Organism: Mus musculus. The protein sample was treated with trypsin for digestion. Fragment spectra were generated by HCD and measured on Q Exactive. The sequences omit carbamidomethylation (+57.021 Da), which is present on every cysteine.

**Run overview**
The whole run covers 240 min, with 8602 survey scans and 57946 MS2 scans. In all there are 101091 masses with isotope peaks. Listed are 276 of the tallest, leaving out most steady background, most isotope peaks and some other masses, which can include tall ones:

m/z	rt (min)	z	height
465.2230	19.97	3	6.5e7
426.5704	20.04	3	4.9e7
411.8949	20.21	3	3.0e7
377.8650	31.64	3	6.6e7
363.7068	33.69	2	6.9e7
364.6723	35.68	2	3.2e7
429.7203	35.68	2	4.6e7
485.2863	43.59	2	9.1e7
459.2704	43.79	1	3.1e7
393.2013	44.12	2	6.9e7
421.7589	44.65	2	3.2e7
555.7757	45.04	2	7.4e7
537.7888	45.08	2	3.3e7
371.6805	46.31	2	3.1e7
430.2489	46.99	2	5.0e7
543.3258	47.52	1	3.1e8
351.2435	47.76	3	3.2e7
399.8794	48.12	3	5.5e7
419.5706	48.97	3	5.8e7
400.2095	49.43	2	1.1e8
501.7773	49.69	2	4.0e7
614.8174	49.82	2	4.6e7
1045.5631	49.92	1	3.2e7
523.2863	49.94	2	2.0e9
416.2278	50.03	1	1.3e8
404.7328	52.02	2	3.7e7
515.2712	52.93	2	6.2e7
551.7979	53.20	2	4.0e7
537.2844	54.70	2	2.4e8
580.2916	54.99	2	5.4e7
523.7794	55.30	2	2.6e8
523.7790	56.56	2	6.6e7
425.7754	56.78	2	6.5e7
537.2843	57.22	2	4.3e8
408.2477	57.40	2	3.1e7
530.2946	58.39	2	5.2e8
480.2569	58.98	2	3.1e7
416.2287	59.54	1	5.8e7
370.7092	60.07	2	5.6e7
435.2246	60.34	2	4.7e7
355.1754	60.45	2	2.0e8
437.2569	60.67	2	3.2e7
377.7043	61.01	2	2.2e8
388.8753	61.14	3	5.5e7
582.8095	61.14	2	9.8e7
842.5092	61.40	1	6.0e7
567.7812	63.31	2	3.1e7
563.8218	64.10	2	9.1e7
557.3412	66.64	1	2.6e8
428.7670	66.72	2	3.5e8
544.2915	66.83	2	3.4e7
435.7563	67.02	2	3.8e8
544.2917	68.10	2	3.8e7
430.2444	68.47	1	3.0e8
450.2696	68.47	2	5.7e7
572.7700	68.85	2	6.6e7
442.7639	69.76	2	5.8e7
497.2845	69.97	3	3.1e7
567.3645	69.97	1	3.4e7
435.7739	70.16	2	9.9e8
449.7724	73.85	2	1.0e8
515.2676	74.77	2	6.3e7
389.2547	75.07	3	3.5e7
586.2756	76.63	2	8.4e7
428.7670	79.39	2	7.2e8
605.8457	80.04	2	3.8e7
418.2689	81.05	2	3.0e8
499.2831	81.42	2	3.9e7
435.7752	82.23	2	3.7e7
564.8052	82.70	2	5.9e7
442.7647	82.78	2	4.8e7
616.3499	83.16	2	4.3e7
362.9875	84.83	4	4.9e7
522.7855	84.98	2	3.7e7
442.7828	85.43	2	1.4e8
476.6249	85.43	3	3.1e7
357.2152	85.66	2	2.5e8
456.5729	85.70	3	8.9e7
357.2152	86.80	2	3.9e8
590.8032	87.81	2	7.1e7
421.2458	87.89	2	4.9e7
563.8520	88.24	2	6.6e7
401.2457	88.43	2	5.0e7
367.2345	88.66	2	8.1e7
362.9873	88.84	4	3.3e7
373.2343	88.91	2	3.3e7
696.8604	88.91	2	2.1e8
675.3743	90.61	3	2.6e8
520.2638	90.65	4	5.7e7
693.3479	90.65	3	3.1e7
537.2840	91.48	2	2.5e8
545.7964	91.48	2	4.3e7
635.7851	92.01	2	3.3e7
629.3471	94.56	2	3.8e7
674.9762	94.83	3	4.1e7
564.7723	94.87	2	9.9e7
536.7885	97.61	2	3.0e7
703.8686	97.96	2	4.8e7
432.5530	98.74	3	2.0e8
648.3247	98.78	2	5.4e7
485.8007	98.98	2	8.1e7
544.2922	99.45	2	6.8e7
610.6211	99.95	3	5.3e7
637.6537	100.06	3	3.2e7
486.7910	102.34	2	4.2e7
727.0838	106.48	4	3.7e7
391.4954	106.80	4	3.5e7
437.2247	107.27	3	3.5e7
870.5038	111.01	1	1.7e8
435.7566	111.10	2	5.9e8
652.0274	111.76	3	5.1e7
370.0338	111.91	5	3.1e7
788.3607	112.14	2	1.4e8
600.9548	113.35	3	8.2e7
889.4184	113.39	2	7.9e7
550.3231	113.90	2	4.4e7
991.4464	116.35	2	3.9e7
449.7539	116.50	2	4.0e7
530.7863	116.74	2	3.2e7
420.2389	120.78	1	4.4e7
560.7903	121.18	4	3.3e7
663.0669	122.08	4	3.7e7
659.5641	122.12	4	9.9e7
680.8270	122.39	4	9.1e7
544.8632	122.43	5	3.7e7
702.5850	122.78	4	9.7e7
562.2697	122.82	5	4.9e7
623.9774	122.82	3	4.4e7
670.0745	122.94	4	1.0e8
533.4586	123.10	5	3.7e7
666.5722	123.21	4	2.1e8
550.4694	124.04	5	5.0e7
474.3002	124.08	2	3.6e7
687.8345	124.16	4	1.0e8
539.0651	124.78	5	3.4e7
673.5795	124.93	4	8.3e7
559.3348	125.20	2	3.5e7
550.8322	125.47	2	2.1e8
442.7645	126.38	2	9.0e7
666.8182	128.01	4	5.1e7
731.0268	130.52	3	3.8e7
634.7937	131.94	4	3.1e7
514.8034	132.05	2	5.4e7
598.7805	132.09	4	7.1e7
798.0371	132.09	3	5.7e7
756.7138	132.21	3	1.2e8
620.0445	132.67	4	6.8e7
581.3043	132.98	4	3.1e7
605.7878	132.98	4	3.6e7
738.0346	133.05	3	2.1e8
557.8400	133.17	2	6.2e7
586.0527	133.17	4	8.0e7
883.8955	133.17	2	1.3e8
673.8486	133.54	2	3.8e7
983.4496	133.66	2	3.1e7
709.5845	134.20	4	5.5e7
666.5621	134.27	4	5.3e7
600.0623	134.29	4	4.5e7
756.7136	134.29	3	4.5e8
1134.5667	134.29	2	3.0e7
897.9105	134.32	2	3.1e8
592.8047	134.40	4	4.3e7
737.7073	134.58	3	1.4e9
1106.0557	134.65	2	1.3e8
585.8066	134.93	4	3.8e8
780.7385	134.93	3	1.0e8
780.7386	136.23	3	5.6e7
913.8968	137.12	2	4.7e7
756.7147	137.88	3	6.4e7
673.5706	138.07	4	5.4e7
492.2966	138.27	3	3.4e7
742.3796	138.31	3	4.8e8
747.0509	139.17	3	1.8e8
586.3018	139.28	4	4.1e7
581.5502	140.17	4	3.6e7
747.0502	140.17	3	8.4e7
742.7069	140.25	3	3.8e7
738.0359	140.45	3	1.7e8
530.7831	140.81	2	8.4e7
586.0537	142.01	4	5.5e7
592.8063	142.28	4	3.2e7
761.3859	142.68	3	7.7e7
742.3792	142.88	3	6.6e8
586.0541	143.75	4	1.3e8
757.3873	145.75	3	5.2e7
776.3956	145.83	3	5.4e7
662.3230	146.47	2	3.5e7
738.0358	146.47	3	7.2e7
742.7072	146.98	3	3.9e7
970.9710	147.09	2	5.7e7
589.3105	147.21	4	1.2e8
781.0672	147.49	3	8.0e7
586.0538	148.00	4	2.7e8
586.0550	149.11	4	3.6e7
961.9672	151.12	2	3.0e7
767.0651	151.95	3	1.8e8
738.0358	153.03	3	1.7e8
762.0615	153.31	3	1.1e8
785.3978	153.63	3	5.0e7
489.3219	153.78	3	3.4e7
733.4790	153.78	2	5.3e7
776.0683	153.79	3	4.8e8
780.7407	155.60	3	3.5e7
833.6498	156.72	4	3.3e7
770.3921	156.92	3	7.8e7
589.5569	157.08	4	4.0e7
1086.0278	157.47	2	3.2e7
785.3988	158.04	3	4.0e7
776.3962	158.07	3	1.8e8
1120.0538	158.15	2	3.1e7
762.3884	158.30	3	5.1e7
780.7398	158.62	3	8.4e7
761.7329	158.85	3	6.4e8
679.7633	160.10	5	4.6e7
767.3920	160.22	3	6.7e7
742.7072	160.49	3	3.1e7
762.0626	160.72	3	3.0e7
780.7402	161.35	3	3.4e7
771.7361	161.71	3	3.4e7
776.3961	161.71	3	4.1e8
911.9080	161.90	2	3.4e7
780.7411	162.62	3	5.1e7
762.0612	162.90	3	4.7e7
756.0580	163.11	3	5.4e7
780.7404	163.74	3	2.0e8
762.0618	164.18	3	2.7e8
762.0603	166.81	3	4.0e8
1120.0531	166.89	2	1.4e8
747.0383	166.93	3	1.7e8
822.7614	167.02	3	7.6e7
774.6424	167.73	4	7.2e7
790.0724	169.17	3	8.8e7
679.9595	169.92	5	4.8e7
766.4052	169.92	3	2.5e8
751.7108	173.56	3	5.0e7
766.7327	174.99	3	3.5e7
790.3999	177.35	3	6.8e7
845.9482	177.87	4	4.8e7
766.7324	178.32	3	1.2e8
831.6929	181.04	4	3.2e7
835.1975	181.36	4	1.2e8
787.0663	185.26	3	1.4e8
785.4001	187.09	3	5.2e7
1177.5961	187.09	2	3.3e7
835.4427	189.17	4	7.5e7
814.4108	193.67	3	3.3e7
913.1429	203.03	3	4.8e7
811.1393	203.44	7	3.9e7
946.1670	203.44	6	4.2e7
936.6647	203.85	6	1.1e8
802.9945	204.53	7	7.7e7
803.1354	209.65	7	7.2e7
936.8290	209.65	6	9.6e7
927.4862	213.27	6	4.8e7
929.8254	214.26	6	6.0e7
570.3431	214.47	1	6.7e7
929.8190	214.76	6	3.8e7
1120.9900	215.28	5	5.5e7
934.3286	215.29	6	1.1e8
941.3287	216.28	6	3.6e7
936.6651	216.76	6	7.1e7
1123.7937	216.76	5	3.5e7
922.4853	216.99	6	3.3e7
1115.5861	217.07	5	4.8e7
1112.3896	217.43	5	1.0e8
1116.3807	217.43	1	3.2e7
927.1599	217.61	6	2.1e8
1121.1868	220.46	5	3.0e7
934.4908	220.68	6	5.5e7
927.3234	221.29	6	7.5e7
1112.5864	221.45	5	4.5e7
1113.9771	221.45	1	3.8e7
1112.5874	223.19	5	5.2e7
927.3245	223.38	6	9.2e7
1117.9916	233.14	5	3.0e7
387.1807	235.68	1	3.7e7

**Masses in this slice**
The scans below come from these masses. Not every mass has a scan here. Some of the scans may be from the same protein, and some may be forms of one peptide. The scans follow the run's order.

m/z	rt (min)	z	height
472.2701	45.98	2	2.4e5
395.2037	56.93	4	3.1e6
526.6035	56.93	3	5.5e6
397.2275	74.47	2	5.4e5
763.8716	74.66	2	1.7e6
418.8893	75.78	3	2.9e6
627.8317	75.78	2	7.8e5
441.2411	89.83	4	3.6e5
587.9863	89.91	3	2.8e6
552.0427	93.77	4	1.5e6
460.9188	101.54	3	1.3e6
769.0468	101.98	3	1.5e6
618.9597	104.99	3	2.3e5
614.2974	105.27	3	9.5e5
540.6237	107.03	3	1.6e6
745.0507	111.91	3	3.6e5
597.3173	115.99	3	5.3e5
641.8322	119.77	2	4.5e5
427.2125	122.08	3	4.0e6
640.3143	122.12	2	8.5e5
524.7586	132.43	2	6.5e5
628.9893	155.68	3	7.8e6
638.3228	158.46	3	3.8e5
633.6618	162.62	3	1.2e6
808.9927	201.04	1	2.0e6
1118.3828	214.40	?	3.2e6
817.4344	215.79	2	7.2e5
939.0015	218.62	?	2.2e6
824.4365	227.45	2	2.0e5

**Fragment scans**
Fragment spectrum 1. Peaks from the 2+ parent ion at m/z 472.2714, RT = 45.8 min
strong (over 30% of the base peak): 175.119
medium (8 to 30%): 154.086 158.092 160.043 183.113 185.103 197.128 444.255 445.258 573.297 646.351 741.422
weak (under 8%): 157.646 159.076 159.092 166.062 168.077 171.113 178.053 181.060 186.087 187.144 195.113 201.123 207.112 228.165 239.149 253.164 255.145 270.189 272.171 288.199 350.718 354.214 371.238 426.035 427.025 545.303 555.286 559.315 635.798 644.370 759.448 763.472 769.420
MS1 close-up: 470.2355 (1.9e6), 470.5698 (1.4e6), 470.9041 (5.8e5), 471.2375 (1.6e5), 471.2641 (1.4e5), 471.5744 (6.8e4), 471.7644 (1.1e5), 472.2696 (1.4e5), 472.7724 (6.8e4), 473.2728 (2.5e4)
Ion assignments: 175.12 y1+ +R; 371.24 y3+ +PV; 559.32 y5+ +TS; 646.35 y6+ +S; 759.45 y7+ +L; 185.10 b1+ +[+27.9949]-R; 573.30 b5+; 769.42 b7+ +PV; 158.09 y1-NH3+; 354.21 y3-NH3+; 741.42 y7-H2O+; 555.29 b5-H2O+; 270.19 a2+; 545.30 a5+; 183.11 internal LS-H2O; 197.13 internal PV; 201.12 internal LS
Putative peptide: [+27.9949]-RLSTSPVR
ID confidence: probable, 85%
Other possibilities: something unlisted - outside chance, 15%

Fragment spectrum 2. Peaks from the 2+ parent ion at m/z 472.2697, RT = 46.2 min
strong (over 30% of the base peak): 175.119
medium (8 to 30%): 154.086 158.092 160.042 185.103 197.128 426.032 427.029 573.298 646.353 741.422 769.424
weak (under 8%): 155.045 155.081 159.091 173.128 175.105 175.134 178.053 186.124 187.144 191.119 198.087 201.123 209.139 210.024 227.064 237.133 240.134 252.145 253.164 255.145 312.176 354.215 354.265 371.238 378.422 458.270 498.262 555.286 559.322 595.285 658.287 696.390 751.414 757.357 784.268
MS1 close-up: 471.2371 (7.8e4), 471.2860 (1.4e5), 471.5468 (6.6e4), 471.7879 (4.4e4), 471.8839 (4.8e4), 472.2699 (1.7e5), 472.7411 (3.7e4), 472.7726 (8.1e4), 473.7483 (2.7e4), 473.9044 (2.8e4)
The same precursor as scan 1 and at about the same time. The peaks in common include scan 1's b1+, b5+, b7+, y1+, y3+, y5+ and y6+.
Ion assignments: 175.12 y1+ +R; 371.24 y3+ +PV; 458.27 y4+ +S; 559.32 y5+ +T; 646.35 y6+ +S; 185.10 b1+ +[+27.9949]-R; 573.30 b5+; 769.42 b7+ +PV; 158.09 y1-NH3+; 354.22 y3-NH3+; 741.42 y7-H2O+; 555.29 b5-H2O+; 751.41 b7-H2O+; 173.13 internal LS-CO; 197.13 internal PV; 201.12 internal LS
Putative peptide: [+27.9949]-RLSTSPVR
ID confidence: probable, 85%
Other possibilities: something unlisted - outside chance, 15%

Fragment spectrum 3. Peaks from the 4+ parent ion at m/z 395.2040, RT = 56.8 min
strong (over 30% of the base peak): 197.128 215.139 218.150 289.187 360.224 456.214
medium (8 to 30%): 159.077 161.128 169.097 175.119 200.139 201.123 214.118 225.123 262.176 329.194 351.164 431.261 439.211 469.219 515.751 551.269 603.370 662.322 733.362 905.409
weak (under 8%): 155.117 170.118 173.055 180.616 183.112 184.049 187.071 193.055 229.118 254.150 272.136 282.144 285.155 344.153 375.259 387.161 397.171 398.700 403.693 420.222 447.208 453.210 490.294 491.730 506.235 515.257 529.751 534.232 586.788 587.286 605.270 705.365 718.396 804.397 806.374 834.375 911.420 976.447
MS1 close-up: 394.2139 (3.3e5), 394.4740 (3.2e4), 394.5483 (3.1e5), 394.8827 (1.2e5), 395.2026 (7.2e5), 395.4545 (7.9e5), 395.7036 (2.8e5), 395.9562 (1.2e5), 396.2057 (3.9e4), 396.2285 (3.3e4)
Ion assignments: 218.15 y2+ +AK; 289.19 y3+ +A; 360.22 y4+ +A; 180.62 y4++; 431.26 y5+ +A; 200.14 y2-H2O+; 201.12 y2-NH3+; 225.12 b2-H2O+; 282.14 b3-H2O+; 397.17 b4-H2O+; 398.70 b7-H2O++; 911.42 b8-H2O+; 456.21 b8-H2O++; 529.75 b9-H2O++; 215.14 a2+; 173.06 internal GD; 214.12 internal AAA; 272.14 internal DR; 285.16 internal AAAA; 387.16 internal DRD; 515.26 internal DKDR; 534.23 internal DRDF
Putative peptide: EIGDKDRDFAAAAAK
ID confidence: probable, 90%

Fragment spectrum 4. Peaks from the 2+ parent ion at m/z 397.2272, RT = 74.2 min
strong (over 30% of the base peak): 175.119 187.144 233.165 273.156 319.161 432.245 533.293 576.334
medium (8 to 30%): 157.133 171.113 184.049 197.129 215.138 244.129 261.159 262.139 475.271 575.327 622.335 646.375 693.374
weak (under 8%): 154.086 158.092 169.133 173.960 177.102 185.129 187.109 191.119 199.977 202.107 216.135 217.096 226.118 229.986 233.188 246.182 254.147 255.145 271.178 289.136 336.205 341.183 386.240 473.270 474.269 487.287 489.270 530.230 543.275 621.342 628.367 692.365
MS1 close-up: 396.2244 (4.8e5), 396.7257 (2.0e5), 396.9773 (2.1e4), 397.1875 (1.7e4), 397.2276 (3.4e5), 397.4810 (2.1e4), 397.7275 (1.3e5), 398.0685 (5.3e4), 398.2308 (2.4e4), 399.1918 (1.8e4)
Ion assignments: 262.14 y2+ +S[+27.9949]K; 319.16 y3+ +G; 432.25 y4+ +L; 533.29 y5+ +T; 646.38 y6+ +L; 261.16 b2+ +FL; 244.13 y2-H2O+; 628.37 y6-H2O+; 233.17 a2+; 171.11 internal LG; 187.14 internal LT-CO; 197.13 internal LT-H2O; 215.14 internal LT
Putative peptide: FLTLGS[+27.9949]K
ID confidence: probable, 90%

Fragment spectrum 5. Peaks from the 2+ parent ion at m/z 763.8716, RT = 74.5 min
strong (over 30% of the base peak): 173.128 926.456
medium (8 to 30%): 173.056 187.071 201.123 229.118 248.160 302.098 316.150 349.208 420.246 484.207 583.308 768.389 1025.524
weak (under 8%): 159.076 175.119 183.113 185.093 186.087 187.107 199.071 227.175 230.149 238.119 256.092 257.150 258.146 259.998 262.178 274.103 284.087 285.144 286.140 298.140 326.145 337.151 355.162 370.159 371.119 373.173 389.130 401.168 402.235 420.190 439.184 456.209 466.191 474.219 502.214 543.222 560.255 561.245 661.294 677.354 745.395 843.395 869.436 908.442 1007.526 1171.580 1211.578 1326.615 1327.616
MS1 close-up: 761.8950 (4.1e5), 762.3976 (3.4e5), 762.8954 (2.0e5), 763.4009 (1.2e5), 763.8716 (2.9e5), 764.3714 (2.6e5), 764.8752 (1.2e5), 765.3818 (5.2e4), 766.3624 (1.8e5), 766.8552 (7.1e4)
Ion assignments: 248.16 y2+ +TK; 349.21 y3+ +T; 420.25 y4+ +A; 583.31 y5+ +Y; 768.39 y7+ +GQ; 869.44 y8+ +T; 926.46 y9+ +G; 1025.52 y10+ +V; 1211.58 y12+ +GE; 1326.62 y13+ +D; 201.12 b2+ +SL; 316.15 b3+ +D; 373.17 b4+ +G; 502.21 b5+ +E; 230.15 y2-H2O+; 402.24 y4-H2O+; 908.44 y9-H2O+; 183.11 b2-H2O+; 298.14 b3-H2O+; 355.16 b4-H2O+; 484.21 b5-H2O+; 173.13 a2+; 474.22 a5+; 159.08 internal GT; 173.06 internal DG; 186.09 internal GQ; 187.07 internal GE; 229.12 internal LD; 258.15 internal VGT; 284.09 internal DGE-H2O; 286.14 internal LDG; 302.10 internal DGE; 401.17 internal DGEV; 420.19 internal GQYA; 1327.62 y13+ 13C
Putative peptide: SLDGEVGTGQYATTK
ID confidence: secure, 99%

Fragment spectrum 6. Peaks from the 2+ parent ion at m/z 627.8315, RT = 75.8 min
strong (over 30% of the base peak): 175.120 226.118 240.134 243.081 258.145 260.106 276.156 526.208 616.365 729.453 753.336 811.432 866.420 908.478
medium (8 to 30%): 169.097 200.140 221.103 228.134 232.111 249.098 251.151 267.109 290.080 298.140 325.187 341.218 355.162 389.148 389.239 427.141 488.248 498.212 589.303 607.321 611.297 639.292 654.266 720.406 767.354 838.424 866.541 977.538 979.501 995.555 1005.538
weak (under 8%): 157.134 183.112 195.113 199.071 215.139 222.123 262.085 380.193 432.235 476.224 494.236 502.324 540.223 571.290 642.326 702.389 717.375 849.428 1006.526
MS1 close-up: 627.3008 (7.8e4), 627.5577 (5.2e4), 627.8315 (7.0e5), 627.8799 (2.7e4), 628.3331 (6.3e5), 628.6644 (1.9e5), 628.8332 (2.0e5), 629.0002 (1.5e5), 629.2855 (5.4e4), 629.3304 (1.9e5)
Ion assignments: 276.16 y2+ +EK; 389.24 y3+ +L; 502.32 y4+ +L; 616.37 y5+ +N; 729.45 y6+ +L; 995.56 y8+ +EH; 260.11 b2+ +VC; 389.15 b3+ +E; 526.21 b4+ +H; 639.29 b5+ +L; 753.34 b6+ +N; 866.42 b7+ +L; 979.50 b8+ +L; 258.15 y2-H2O+; 977.54 y8-H2O+; 232.11 a2+; 498.21 a4+; 611.30 a5+; 838.42 a7+; 200.14 internal LN-CO; 228.13 internal LN; 249.10 internal EH-H2O; 251.15 internal HL; 262.09 internal CE-CO; 267.11 internal EH; 290.08 internal CE; 341.22 internal LNL; 380.19 internal EHL; 427.14 internal CEH; 494.24 internal EHLN; 540.22 internal CEHL
Putative peptide: VCEHLNLLEK
ID confidence: secure, 99%

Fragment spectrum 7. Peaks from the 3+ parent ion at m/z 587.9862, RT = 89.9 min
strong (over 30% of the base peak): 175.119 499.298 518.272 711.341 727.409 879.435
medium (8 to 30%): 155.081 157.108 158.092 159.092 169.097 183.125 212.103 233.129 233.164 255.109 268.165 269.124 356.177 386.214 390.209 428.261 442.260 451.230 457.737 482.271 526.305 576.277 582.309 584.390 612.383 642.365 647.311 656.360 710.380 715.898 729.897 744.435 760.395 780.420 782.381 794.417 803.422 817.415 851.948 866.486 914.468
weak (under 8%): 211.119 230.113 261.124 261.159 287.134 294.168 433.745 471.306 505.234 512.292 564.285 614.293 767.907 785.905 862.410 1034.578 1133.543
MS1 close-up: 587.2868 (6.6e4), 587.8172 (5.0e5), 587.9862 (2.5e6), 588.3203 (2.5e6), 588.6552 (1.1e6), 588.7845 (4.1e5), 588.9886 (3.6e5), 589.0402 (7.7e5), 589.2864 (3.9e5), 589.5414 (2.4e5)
Ion assignments: 175.12 y1+ +R; 451.23 y3+ +FE; 614.29 y4+ +Y; 711.34 y5+ +P; 356.18 y5++; 782.38 y6+ +A; 879.44 y7+ +P; 518.27 y8++ +R; 767.91 y13++; 803.42 y14++ +A; 158.09 b3++ +RAS; 386.21 b4+ +A; 499.30 b5+ +L; 612.38 b6+ +I; 727.41 b7+ +D; 442.26 b8++ +R; 526.31 b10++ +PA; 656.36 b12++ +PY; 729.90 b13++ +F; 794.42 b14++ +E; 157.11 y1-H2O+; 287.13 y2-NH3+; 862.41 y7-NH3+; 1133.54 y9-NH3+; 211.12 b2-NH3+; 482.27 b5-NH3+; 710.38 b7-NH3+; 866.49 b8-NH3+; 433.75 b8-NH3++; 1034.58 b10-NH3+; 785.91 b14-NH3++; 471.31 a5+; 584.39 a6+; 582.31 precursor-NH3+++; 169.10 internal PA; 212.10 internal ASA-H2O; 230.11 internal ASA; 233.13 internal PY-CO; 261.12 internal PY
Putative peptide: RASALIDRPAPYFER
ID confidence: secure, 99%
Apparently also in the isolation window: IFPGLAADQSR [z=2] - 261.16 b2+; 390.21 y3+; 505.23 y4+; 576.28 y5+; 647.31 y6+; 760.40 y7+; 817.42 y8+; 914.47 y9+

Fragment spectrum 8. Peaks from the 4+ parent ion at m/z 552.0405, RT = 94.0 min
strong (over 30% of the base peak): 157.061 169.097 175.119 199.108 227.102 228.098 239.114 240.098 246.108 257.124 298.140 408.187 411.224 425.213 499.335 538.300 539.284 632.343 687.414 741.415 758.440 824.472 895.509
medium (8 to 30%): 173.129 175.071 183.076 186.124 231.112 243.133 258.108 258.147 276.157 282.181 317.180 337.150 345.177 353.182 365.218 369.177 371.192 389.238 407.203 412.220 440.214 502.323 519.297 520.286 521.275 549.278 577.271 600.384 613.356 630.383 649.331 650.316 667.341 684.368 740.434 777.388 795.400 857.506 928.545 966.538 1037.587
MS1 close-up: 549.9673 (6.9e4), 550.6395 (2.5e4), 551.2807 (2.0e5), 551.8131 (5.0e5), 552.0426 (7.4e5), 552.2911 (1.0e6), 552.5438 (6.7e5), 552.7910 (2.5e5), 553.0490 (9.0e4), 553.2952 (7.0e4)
Ion assignments: 175.12 y1+ +R; 499.34 y4+ +PVK; 600.38 y5+ +T; 687.41 y6+ +S; 824.47 y7+ +H; 895.51 y8+ +A; 966.54 y9+ +A; 1037.59 y10+ +A; 519.30 y10++; 632.34 y12++ +PE; 257.12 b2+ +QQ; 425.21 b4+ +PA; 538.30 b5+ +L; 667.34 b6+ +E; 795.40 b7+ +Q; 239.11 b2-H2O+; 240.10 b2-NH3+; 337.15 b3-NH3+; 407.20 b4-H2O+; 408.19 b4-NH3+; 520.29 b5-H2O+; 521.28 b5-NH3+; 649.33 b6-H2O+; 650.32 b6-NH3+; 777.39 b7-H2O+; 169.10 internal PA; 199.11 internal TP; 227.10 internal PE; 243.13 internal LE; 258.11 internal EQ; 282.18 internal PAL; 298.14 internal PEA; 353.18 internal LEQ-H2O; 369.18 internal PEAA; 371.19 internal LEQ; 411.22 internal PALE; 440.21 internal PEAAA; 539.28 internal PALEQ; 577.27 internal PEAAAH
Putative peptide: QQPALEQFPEAAAHSTPVKR
ID confidence: secure, 99%

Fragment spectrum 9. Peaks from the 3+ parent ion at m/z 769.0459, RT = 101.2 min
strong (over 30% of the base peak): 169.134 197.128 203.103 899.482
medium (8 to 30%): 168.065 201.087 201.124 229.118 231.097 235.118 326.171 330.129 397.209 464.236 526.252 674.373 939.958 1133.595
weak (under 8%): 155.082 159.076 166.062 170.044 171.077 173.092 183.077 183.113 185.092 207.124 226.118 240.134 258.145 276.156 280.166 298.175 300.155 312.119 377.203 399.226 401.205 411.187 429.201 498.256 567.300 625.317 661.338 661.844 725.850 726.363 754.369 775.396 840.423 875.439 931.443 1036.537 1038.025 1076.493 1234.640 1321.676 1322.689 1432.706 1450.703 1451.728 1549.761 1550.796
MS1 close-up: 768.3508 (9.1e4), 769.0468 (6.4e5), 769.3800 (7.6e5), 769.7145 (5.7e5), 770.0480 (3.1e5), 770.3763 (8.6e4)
Ion assignments: 276.16 y2+ +EK; 377.20 y3+ +T; 464.24 y4+ +S; 674.37 y6+ +PL; 899.48 y8+ +PQ; 1036.54 y9+ +H; 1133.60 y10+ +P; 567.30 y10++; 1234.64 y11+ +T; 1321.68 y12+ +S; 661.34 y12++; 1450.70 y13+ +E; 775.40 y14++ +V; 875.44 y16++ +AE; 939.96 y17++ +E; 1038.03 y19++ +PV; 231.10 b2+ +TE; 258.15 y2-H2O+; 1432.71 y13-H2O+; 931.44 y17-NH3++; 203.10 a2+; 300.16 a3+; 280.17 internal PLS-H2O; 298.18 internal PLS; 312.12 internal EAE-H2O; 326.17 internal EPV; 330.13 internal EAE; 397.21 internal PVEA; 399.23 internal PLST; 429.20 internal VEAE; 526.25 internal PVEAE; 625.32 internal PVEAEV; 1322.69 y12+ 13C
Putative peptide: TEPVEAEVESTPHPQPLSTEK
ID confidence: secure, 99%

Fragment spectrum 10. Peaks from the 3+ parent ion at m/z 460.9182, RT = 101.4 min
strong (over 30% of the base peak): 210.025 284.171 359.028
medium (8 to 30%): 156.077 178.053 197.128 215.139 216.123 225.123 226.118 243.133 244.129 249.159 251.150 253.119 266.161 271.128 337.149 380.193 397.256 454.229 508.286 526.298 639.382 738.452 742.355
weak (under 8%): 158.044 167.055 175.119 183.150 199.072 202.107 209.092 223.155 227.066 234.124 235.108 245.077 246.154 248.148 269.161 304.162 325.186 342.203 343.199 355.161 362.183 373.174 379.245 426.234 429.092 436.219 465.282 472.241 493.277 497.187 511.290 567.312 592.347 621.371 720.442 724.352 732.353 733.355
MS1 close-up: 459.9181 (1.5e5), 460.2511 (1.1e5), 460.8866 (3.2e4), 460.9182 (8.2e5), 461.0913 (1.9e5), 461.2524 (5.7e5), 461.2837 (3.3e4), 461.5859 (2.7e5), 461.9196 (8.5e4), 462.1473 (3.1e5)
Ion assignments: 284.17 y2+ +HK; 397.26 y3+ +L; 526.30 y4+ +E; 639.38 y5+ +I; 738.45 y6+ +V; 158.04 b1+ +[+27.9949]-E; 271.13 b2+ +L; 742.36 b6+; 266.16 y2-H2O+; 379.25 y3-H2O+; 508.29 y4-H2O+; 621.37 y5-H2O+; 720.44 y6-H2O+; 253.12 b2-H2O+; 497.19 b4-H2O+; 724.35 b6-H2O+; 243.13 a2+; 342.20 internal VIE; 343.20 internal DKV; 355.16 internal EDK-H2O; 362.18 internal ELH-H2O; 373.17 internal EDK; 380.19 internal ELH; 472.24 internal EDKV; 493.28 internal IELH
Putative peptide: [+27.9949]-ELEDKVIELHK
ID confidence: favoured, 80%
Other possibilities: something unlisted - outside chance, 20%

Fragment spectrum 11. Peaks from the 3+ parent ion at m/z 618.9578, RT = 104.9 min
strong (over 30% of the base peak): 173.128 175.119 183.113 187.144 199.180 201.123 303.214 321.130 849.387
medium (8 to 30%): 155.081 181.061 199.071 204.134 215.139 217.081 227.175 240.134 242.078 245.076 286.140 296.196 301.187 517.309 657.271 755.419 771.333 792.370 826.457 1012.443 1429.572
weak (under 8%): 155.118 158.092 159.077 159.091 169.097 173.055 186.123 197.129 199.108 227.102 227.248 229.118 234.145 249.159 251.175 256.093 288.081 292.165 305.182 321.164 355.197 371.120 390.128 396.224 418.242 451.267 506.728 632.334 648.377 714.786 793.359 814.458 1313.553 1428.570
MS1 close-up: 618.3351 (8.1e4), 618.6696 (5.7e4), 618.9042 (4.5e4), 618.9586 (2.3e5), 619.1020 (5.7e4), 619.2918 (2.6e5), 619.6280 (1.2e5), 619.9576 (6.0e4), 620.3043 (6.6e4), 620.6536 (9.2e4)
Ion assignments: 175.12 y1+ +R; 303.21 y2+ +K; 418.24 y3+ +D; 517.31 y4+ +V; 632.33 y5+ +D; 792.37 y6+ +C; 849.39 y7+ +G; 1012.44 y8+ +Y; 506.73 y8++; 1313.55 y11+ +GS[+27.9949]E; 657.27 y11++; 1428.57 y12+ +D; 714.79 y12++; 771.33 y13++ +L; 201.12 b2+ +VT; 158.09 y1-NH3+; 183.11 b2-H2O+; 296.20 b3-H2O+; 173.13 a2+; 173.06 internal DG; 187.14 internal TL-CO; 197.13 internal TL-H2O; 199.18 internal LL-CO; 215.14 internal TL; 217.08 internal S[+27.9949]E-CO; 227.18 internal LL; 229.12 internal LD; 245.08 internal S[+27.9949]E; 286.14 internal LDG; 288.08 internal DGS[+27.9949]
Putative peptide: VTLLDGS[+27.9949]EYGCDVDKR
ID confidence: probable, 85%
Other possibilities: something unlisted - outside chance, 15%

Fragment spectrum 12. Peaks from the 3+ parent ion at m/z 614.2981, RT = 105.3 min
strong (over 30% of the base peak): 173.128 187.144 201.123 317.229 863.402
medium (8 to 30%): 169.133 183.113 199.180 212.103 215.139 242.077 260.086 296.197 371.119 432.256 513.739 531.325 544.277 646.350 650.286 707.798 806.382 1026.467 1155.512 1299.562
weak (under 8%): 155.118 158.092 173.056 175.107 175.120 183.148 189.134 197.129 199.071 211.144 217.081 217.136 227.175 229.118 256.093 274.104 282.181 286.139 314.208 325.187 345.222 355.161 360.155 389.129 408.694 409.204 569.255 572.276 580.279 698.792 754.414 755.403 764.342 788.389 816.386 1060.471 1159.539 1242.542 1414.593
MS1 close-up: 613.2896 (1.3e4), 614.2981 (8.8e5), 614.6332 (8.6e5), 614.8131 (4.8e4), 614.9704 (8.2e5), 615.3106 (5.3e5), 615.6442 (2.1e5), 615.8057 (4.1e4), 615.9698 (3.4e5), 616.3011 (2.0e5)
Against scan 11, the neutral mass is about 13.98 Da lighter. The peaks in common include scan 11's b2+ and y1+. Moved by the same mass, divided by the ion's charge: scan 11's y11+ to 1299.56, y11++ to 650.29, y12+ to 1414.59, y12++ to 707.80, y13++ to 764.34.
Ion assignments: 175.12 y1+ +R; 317.23 y2+ +K[+14.0157]; 432.26 y3+ +D; 531.33 y4+ +V; 646.35 y5+ +D; 806.38 y6+ +C; 863.40 y7+ +G; 1026.47 y8+ +Y; 513.74 y8++; 1155.51 y9+ +E; 1242.54 y10+ +S; 1299.56 y11+ +G; 650.29 y11++; 1414.59 y12+ +D; 707.80 y12++; 764.34 y13++ +L; 201.12 b2+ +VT; 314.21 b3+ +L; 158.09 y1-NH3+; 569.26 y9-H2O++; 698.79 y12-H2O++; 183.11 b2-H2O+; 296.20 b3-H2O+; 173.13 a2+; 173.06 internal DG; 187.14 internal TL-CO; 197.13 internal TL-H2O; 199.07 internal SE-H2O; 199.18 internal LL-CO; 215.14 internal TL; 217.08 internal SE; 227.18 internal LL; 229.12 internal LD; 242.08 internal DGS-H2O; 256.09 internal GSE-H2O; 260.09 internal DGS; 274.10 internal GSE; 286.14 internal LDG; 389.13 internal DGSE
Putative peptide: VTLLDGSEYGCDVDK[+14.0157]R
ID confidence: favoured, 65%
Other possibilities: VTLLDGSEYGCDVDKR[+14.0157] - outside chance, 20%
Same sequence; the site is what is uncertain.

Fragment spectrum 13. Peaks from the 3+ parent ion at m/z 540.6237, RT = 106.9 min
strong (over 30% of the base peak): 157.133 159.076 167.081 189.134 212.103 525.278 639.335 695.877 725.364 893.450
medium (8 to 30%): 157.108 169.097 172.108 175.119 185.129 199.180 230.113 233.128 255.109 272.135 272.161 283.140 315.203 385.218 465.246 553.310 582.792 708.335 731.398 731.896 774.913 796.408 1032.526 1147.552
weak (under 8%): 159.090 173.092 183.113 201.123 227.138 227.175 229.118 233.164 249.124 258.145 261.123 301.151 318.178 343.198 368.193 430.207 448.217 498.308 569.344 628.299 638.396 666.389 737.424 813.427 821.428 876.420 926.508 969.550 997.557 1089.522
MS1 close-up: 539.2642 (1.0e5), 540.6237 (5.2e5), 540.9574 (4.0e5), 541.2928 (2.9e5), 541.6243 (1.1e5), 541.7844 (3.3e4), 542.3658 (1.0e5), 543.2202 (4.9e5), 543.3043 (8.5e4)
Ion assignments: 189.13 y1+ +R[+14.0157]; 318.18 y2+ +E; 465.25 y3+ +F; 233.13 y3++; 725.36 y5+ +PY; 893.45 y7+ +PA; 525.28 y8++ +R; 582.79 y9++ +D; 639.34 y10++ +I; 695.88 y11++ +L; 731.40 y12++ +A; 774.91 y13++ +S; 159.08 b2+ +AS; 230.11 b3+ +A; 343.20 b4+ +L; 172.11 y1-NH3+; 301.15 y2-NH3+; 448.22 y3-NH3+; 708.34 y5-NH3+; 876.42 y7-NH3+; 1032.53 y8-NH3+; 1147.55 y9-NH3+; 212.10 b3-H2O+; 315.20 a4+; 157.13 internal AL-CO; 169.10 internal PA; 185.13 internal AL; 199.18 internal LI-CO; 201.12 internal ID-CO; 227.18 internal LI; 229.12 internal ID; 261.12 internal PY; 272.14 internal DR; 272.16 internal SAL; 385.22 internal IDR; 731.90 y12++ 13C
Putative peptide: ASALIDRPAPYFER[+14.0157]
ID confidence: uncertain, 50%
Other possibilities: ASALIDRPAPYFE[+14.0157]R - uncertain, 40%
Same sequence; the site is what is uncertain.

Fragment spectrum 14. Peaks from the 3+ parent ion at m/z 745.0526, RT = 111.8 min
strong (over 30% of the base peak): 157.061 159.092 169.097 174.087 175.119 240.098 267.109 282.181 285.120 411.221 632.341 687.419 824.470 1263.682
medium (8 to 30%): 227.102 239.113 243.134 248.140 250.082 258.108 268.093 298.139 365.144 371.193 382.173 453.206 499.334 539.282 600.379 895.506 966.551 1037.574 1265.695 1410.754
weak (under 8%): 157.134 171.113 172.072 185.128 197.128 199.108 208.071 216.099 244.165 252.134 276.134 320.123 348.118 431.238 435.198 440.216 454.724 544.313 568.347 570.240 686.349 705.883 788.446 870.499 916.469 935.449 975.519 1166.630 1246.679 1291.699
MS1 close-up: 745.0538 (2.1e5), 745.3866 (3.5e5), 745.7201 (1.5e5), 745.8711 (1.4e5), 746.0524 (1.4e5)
Relative to scan 8, this peptide measures about 28.00 Da heavier. Shared peaks include scan 8's y4+, y5+, y6+, y7+, y8+, y9+, y10+ and y12++. Shifted by that mass: scan 8's b2+ to 285.12, b4+ to 453.21.
Ion assignments: 175.12 y1+ +R; 499.33 y4+ +PVK; 600.38 y5+ +T; 687.42 y6+ +S; 824.47 y7+ +H; 895.51 y8+ +A; 966.55 y9+ +A; 1037.57 y10+ +A; 1166.63 y11+ +E; 1263.68 y12+ +P; 632.34 y12++; 1410.75 y13+ +F; 705.88 y13++; 157.06 b1+ +[+27.9949]-Q; 285.12 b2+ +Q; 382.17 b3+ +P; 453.21 b4+ +A; 267.11 b2-H2O+; 268.09 b2-NH3+; 365.14 b3-NH3+; 435.20 b4-H2O+; 157.13 internal AL-CO; 169.10 internal PA; 171.11 internal TP-CO; 185.13 internal AL; 197.13 internal PV; 199.11 internal TP; 227.10 internal PE; 240.10 internal EQ-H2O; 243.13 internal LE; 248.14 internal QF-CO; 258.11 internal EQ; 276.13 internal QF; 282.18 internal PAL; 298.14 internal PEA; 371.19 internal LEQ; 411.22 internal PALE; 440.22 internal PEAAA; 539.28 internal PALEQ; 686.35 internal PALEQF
Putative peptide: [+27.9949]-QQPALEQFPEAAAHSTPVKR
ID confidence: probable, 90%

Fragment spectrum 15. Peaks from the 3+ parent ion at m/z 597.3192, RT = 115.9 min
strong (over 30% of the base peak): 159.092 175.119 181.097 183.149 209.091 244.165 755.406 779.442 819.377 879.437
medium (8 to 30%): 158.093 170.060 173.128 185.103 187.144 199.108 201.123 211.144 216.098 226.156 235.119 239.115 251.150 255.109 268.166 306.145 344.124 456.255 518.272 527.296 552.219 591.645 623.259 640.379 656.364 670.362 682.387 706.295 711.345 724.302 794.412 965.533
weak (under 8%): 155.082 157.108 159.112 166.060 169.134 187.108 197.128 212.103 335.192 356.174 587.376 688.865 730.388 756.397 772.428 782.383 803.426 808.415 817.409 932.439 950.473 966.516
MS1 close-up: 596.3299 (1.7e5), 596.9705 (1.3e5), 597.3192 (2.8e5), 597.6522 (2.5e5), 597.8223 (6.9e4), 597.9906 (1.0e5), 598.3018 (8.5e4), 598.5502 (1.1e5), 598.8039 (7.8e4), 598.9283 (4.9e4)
Against scan 7, this peptide measures about 28.00 Da heavier. Shared peaks include scan 7's y1+, y5+, y5++, y6+, y7+, y8++ and y14++. Shifted by that mass, divided by the ion's charge: scan 7's b5+ to 527.30, b6+ to 640.38, b7+ to 755.41, b8++ to 456.26, b12++ to 670.36.
Ion assignments: 175.12 y1+ +R; 711.35 y5+; 356.17 y5++; 782.38 y6+ +A; 879.44 y7+ +P; 518.27 y8++ +R; 688.87 y11++ +LID; 803.43 y14++ +ASA; 185.10 b1+ +[+27.9949]-R; 527.30 b5+; 640.38 b6+ +I; 755.41 b7+ +D; 456.26 b8++ +R; 670.36 b12++; 808.42 b14++ +FE; 158.09 y1-NH3+; 794.41 y14-H2O++; 239.12 b2-NH3+; 157.11 a1+; 591.65 precursor-NH3+++
Putative peptide: [+27.9949]-RASALIDRPAPYFER
ID confidence: favoured, 70%
Other possibilities: RAS[+27.9949]ALIDRPAPYFER - outside chance, 10%; something unlisted - outside chance, 20%
Same sequence; the site is what is uncertain.

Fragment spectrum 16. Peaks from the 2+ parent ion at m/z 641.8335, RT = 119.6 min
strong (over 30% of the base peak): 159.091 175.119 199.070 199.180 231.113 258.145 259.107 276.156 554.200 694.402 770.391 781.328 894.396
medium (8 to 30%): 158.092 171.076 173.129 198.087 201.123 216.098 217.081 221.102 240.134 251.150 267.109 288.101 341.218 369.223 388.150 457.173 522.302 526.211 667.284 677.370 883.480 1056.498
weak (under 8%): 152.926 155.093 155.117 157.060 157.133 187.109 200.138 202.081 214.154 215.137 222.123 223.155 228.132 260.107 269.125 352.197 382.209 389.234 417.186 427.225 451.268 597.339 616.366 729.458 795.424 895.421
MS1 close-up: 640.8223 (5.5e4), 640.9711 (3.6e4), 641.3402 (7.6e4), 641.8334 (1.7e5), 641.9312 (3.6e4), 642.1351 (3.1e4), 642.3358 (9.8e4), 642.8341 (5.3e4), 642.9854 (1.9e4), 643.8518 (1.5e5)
Compared with scan 6, the neutral mass is about 28.00 Da heavier. Recurring here: scan 6's y2+, y3+, y5+ and y6+. Shifted by that mass: scan 6's b4+ to 554.20, b5+ to 667.28, b6+ to 781.33.
Ion assignments: 276.16 y2+ +EK; 389.23 y3+ +L; 616.37 y5+ +NL; 729.46 y6+ +L; 288.10 b2+ +[+27.9949]-VC; 554.20 b4+ +EH; 667.28 b5+ +L; 781.33 b6+ +N; 258.15 y2-H2O+; 260.11 a2+; 341.22 internal LNL
Putative peptide: [+27.9949]-VCEHLNLLEK
ID confidence: probable, 90%

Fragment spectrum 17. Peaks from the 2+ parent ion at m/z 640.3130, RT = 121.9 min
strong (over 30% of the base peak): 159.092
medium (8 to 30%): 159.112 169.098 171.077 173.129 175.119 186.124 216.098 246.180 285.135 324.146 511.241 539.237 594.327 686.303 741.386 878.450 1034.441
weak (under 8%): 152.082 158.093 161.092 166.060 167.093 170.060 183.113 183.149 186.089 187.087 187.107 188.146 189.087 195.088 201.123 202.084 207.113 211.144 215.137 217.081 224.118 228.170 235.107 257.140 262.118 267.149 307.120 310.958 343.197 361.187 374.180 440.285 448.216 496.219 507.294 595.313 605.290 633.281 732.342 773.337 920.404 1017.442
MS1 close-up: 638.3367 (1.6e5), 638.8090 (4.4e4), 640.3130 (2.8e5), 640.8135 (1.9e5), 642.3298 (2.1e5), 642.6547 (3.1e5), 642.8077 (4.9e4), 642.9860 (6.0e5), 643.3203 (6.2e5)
Ion assignments: 246.18 y2+ +VK; 507.29 y4+ +FN; 594.33 y5+ +S; 741.39 y6+ +F; 878.45 y7+ +H; 216.10 b3+ +SGA; 539.24 b5+ +WH; 686.30 b6+ +F; 773.34 b7+ +S; 920.40 b8+ +F; 1034.44 b9+ +N; 228.17 y2-H2O+; 343.20 y3-NH3+; 511.24 a5+; 207.11 internal FS-CO; 235.11 internal FS; 257.14 internal HF-CO; 262.12 internal FN; 285.14 internal HF; 324.15 internal WH; 361.19 internal FNV; 448.22 internal SFNV; 496.22 internal FSFN; 159.09 immonium W
Putative peptide: SGAWHFSFNVK
ID confidence: secure, 99%

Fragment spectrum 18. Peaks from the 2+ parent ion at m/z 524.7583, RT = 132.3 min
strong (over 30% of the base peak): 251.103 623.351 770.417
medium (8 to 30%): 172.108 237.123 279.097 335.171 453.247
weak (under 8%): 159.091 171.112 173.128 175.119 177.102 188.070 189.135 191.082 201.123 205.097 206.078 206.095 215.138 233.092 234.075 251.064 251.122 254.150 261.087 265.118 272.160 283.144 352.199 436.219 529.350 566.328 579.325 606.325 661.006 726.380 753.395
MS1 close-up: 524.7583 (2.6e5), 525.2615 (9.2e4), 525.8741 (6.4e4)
Ion assignments: 189.14 y1+ +R[+14.0157]; 352.20 y2+ +Y; 453.25 y3+ +T; 566.33 y4+ +L; 623.35 y5+ +G; 770.42 y6+ +F; 279.10 b2+ +DY; 172.11 y1-NH3+; 335.17 y2-NH3+; 436.22 y3-NH3+; 606.33 y5-NH3+; 753.40 y6-NH3+; 261.09 b2-H2O+; 251.10 a2+; 171.11 internal GL; 177.10 internal FG-CO; 205.10 internal FG; 215.14 internal LT; 237.12 internal TY-CO; 254.15 internal GLT-H2O; 265.12 internal TY; 272.16 internal GLT
Putative peptide: DYFGLTYR[+14.0157]
ID confidence: probable, 90%

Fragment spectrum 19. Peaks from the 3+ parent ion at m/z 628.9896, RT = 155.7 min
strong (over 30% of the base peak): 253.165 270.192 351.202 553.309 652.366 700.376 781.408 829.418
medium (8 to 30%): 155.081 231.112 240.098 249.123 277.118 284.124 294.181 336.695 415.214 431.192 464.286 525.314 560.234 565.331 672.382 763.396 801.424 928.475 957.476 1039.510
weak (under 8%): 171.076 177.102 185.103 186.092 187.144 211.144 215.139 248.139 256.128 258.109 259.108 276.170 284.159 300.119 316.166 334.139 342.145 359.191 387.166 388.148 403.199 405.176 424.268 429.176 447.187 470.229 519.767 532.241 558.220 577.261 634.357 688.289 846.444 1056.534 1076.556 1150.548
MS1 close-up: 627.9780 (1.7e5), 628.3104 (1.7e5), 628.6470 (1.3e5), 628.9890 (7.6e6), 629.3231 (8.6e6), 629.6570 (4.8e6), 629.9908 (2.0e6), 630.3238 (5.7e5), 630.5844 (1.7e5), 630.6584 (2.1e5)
Ion assignments: 294.18 y2+ +FK; 351.20 y3+ +G; 464.29 y4+ +I; 565.33 y5+ +T; 652.37 y6+ +S; 781.41 y7+ +E; 928.48 y8+ +F; 1056.53 y9+ +Q; 270.19 b2+ +IR; 424.27 b4+ +PG; 553.31 b5+ +E; 700.38 b6+ +F; 829.42 b7+ +E; 415.21 b7++; 957.48 b8+ +Q; 276.17 y2-H2O+; 634.36 y6-H2O+; 763.40 y7-H2O+; 1039.51 y9-NH3+; 519.77 y9-H2O++; 253.17 b2-NH3+; 525.31 a5+; 672.38 a6+; 801.42 a7+; 155.08 internal PG; 187.14 internal TI-CO; 215.14 internal TI; 240.10 internal EQ-H2O; 249.12 internal EF-CO; 258.11 internal EQ; 259.11 internal EF-H2O; 277.12 internal EF; 284.12 internal PGE; 334.14 internal GEF; 359.19 internal STIG; 387.17 internal FEQ-H2O; 405.18 internal FEQ; 431.19 internal PGEF; 560.23 internal PGEFE; 688.29 internal PGEFEQ
Putative peptide: IRPGEFEQFESTIGFK
ID confidence: secure, 99%

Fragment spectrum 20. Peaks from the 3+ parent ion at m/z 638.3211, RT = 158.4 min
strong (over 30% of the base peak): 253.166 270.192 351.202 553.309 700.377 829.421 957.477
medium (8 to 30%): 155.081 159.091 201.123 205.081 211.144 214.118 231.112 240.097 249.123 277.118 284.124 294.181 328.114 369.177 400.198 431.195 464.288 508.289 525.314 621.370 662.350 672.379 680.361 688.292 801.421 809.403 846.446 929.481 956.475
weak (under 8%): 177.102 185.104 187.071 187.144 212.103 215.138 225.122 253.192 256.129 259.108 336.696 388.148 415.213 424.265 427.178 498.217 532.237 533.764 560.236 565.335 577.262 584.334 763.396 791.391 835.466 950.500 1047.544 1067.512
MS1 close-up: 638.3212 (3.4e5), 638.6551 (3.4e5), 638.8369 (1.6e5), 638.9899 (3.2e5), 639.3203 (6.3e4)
Relative to scan 19, this peptide measures about 27.99 Da heavier. Recurring here: scan 19's b6+, b7+, b7++, b8+, y2+, y3+, y4+ and y5+. Moved by the same mass: scan 19's y6+ to 680.36, y7+ to 809.40, y8+ to 956.48.
Ion assignments: 294.18 y2+ +FK; 351.20 y3+ +G; 464.29 y4+ +I; 565.34 y5+ +T; 680.36 y6+ +S[+27.9949]; 809.40 y7+ +E; 956.48 y8+ +F; 270.19 b2+ +IR; 424.27 b4+ +PG; 553.31 b5+ +E; 700.38 b6+ +F; 829.42 b7+ +E; 415.21 b7++; 957.48 b8+ +Q; 662.35 y6-H2O+; 791.39 y7-H2O+; 1067.51 y9-NH3+; 533.76 y9-H2O++; 253.17 b2-NH3+; 525.31 a5+; 672.38 a6+; 801.42 a7+; 929.48 a8+; 155.08 internal PG; 187.07 internal GE; 187.14 internal TI-CO; 215.14 internal TI; 249.12 internal EF-CO; 259.11 internal EF-H2O; 277.12 internal EF; 284.12 internal PGE; 431.20 internal PGEF; 560.24 internal PGEFE; 688.29 internal PGEFEQ
Putative peptide: IRPGEFEQFES[+27.9949]TIGFK
ID confidence: probable, 90%

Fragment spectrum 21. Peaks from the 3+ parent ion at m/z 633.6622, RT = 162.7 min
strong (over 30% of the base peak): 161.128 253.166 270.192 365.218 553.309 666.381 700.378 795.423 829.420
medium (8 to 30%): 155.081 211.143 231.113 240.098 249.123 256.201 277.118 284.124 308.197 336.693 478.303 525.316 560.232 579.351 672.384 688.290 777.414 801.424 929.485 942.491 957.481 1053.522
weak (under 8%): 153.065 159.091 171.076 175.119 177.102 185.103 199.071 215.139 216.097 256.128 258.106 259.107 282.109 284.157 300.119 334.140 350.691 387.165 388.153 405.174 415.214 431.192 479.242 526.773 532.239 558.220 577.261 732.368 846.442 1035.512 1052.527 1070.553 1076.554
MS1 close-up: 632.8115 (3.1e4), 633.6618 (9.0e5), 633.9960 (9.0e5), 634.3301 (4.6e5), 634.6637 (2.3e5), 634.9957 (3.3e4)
Ion assignments: no ion series assigned
Putative peptide: no peptide assigned

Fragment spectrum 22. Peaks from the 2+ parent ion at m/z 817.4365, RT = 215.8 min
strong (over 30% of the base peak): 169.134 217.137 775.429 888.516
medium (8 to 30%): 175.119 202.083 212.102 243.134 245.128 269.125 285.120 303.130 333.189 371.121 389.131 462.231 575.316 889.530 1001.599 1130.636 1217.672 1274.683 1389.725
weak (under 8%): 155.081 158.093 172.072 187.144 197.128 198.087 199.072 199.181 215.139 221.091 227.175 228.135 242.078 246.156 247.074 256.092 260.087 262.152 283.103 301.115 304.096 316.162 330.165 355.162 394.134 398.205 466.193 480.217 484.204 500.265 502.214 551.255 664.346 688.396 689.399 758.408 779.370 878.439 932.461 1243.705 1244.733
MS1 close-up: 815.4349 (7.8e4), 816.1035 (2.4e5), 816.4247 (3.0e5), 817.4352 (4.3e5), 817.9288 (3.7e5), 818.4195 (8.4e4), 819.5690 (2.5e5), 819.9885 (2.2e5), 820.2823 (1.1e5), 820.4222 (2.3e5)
Ion assignments: 175.12 y1+ +R; 246.16 y2+ +A; 333.19 y3+ +S; 462.23 y4+ +E; 575.32 y5+ +L; 688.40 y6+ +L; 775.43 y7+ +S; 888.52 y8+ +L; 1001.60 y9+ +I; 1130.64 y10+ +E; 1217.67 y11+ +S; 1274.68 y12+ +G; 1389.73 y13+ +D; 245.13 b2+ +LM; 158.09 y1-NH3+; 316.16 y3-NH3+; 758.41 y7-NH3+; 217.14 a2+; 199.18 internal IL-CO; 215.14 internal EI-CO; 227.18 internal IL; 242.08 internal DGS-H2O; 243.13 internal EI; 247.07 internal MD; 260.09 internal DGS; 304.10 internal MDG; 330.17 internal SEI; 389.13 internal DGSE
Putative peptide: LMDGSEILSLLESAR
ID confidence: probable, 90%

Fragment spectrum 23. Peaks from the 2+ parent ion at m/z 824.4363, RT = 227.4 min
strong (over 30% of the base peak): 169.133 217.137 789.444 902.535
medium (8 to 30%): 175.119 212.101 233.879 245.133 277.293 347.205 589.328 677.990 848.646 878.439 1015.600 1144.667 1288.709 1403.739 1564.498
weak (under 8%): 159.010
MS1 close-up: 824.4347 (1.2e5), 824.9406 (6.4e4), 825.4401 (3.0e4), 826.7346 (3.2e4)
Ion assignments: 347.21 y3+ +SAR[+14.0157]; 589.33 y5+ +LE; 789.44 y7+ +SL; 902.54 y8+ +L; 1015.60 y9+ +I; 1144.67 y10+ +E; 1288.71 y12+ +GS; 1403.74 y13+ +D; 245.13 b2+ +LM; 217.14 a2+
Putative peptide: LMDGSEILSLLESAR[+14.0157]
ID confidence: uncertain, 40%
Other possibilities: LMDGSEILSLLE[+14.0157]SAR - outside chance, 35%; something unlisted - outside chance, 25%
Same sequence; the site is what is uncertain.

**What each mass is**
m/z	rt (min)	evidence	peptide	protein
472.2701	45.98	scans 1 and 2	[+27.9949]-RLSTSPVR	Epb41l3
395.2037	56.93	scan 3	EIGDKDRDFAAAAAK	Epb41l3
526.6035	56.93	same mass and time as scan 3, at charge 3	EIGDKDRDFAAAAAK	Epb41l3
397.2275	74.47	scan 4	FLTLGS[+27.9949]K	Epb41l3 (or a close relative)
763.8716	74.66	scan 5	SLDGEVGTGQYATTK	a variant or close relative of Epb41l3
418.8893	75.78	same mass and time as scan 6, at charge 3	VCEHLNLLEK	Epb41l3 (or a close relative)
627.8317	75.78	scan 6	VCEHLNLLEK	Epb41l3 (or a close relative)
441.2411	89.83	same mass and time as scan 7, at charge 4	RASALIDRPAPYFER	Epb41l3
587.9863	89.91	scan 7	RASALIDRPAPYFER	Epb41l3
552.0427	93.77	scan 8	QQPALEQFPEAAAHSTPVKR	Epb41l3
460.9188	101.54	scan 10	[+27.9949]-ELEDKVIELHK (uncertain)	Epb41l3, if the peptide is right
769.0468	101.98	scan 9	TEPVEAEVESTPHPQPLSTEK	Epb41l3
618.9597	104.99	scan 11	VTLLDGS[+27.9949]EYGCDVDKR	Epb41l3
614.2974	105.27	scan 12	VTLLDGSEYGCDVDK[+14.0157]R (site uncertain)	Epb41l3
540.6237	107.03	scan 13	ASALIDRPAPYFER[+14.0157] (site uncertain)	Epb41l3
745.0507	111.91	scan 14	[+27.9949]-QQPALEQFPEAAAHSTPVKR	Epb41l3
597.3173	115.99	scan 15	[+27.9949]-RASALIDRPAPYFER (uncertain)	Epb41l3, if the peptide is right
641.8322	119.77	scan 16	[+27.9949]-VCEHLNLLEK	Epb41l3 (or a close relative)
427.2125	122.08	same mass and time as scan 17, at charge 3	SGAWHFSFNVK	Epb41l3
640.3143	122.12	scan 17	SGAWHFSFNVK	Epb41l3
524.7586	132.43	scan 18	DYFGLTYR[+14.0157]	Epb41l3
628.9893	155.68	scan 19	IRPGEFEQFESTIGFK	Epb41l3
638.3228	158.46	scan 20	IRPGEFEQFES[+27.9949]TIGFK	Epb41l3
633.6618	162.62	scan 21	unknown	-
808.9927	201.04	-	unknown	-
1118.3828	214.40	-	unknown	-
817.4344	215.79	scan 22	LMDGSEILSLLESAR	Epb41l3
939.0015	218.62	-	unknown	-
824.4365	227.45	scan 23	LMDGSEILSLLESAR[+14.0157] (only a guess)	Epb41l3, if the peptide is right

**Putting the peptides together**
- Scans 1, 2, 3, 4, 5, 6, 7, 8, 9, 11, 12, 13, 14, 16, 17, 18, 19, 20 and 22: 14 peptides of Band 4.1-like protein 3 (Epb41l3, Q9WV92) or of its close relatives. Scans 10, 15 and 23 may belong here too.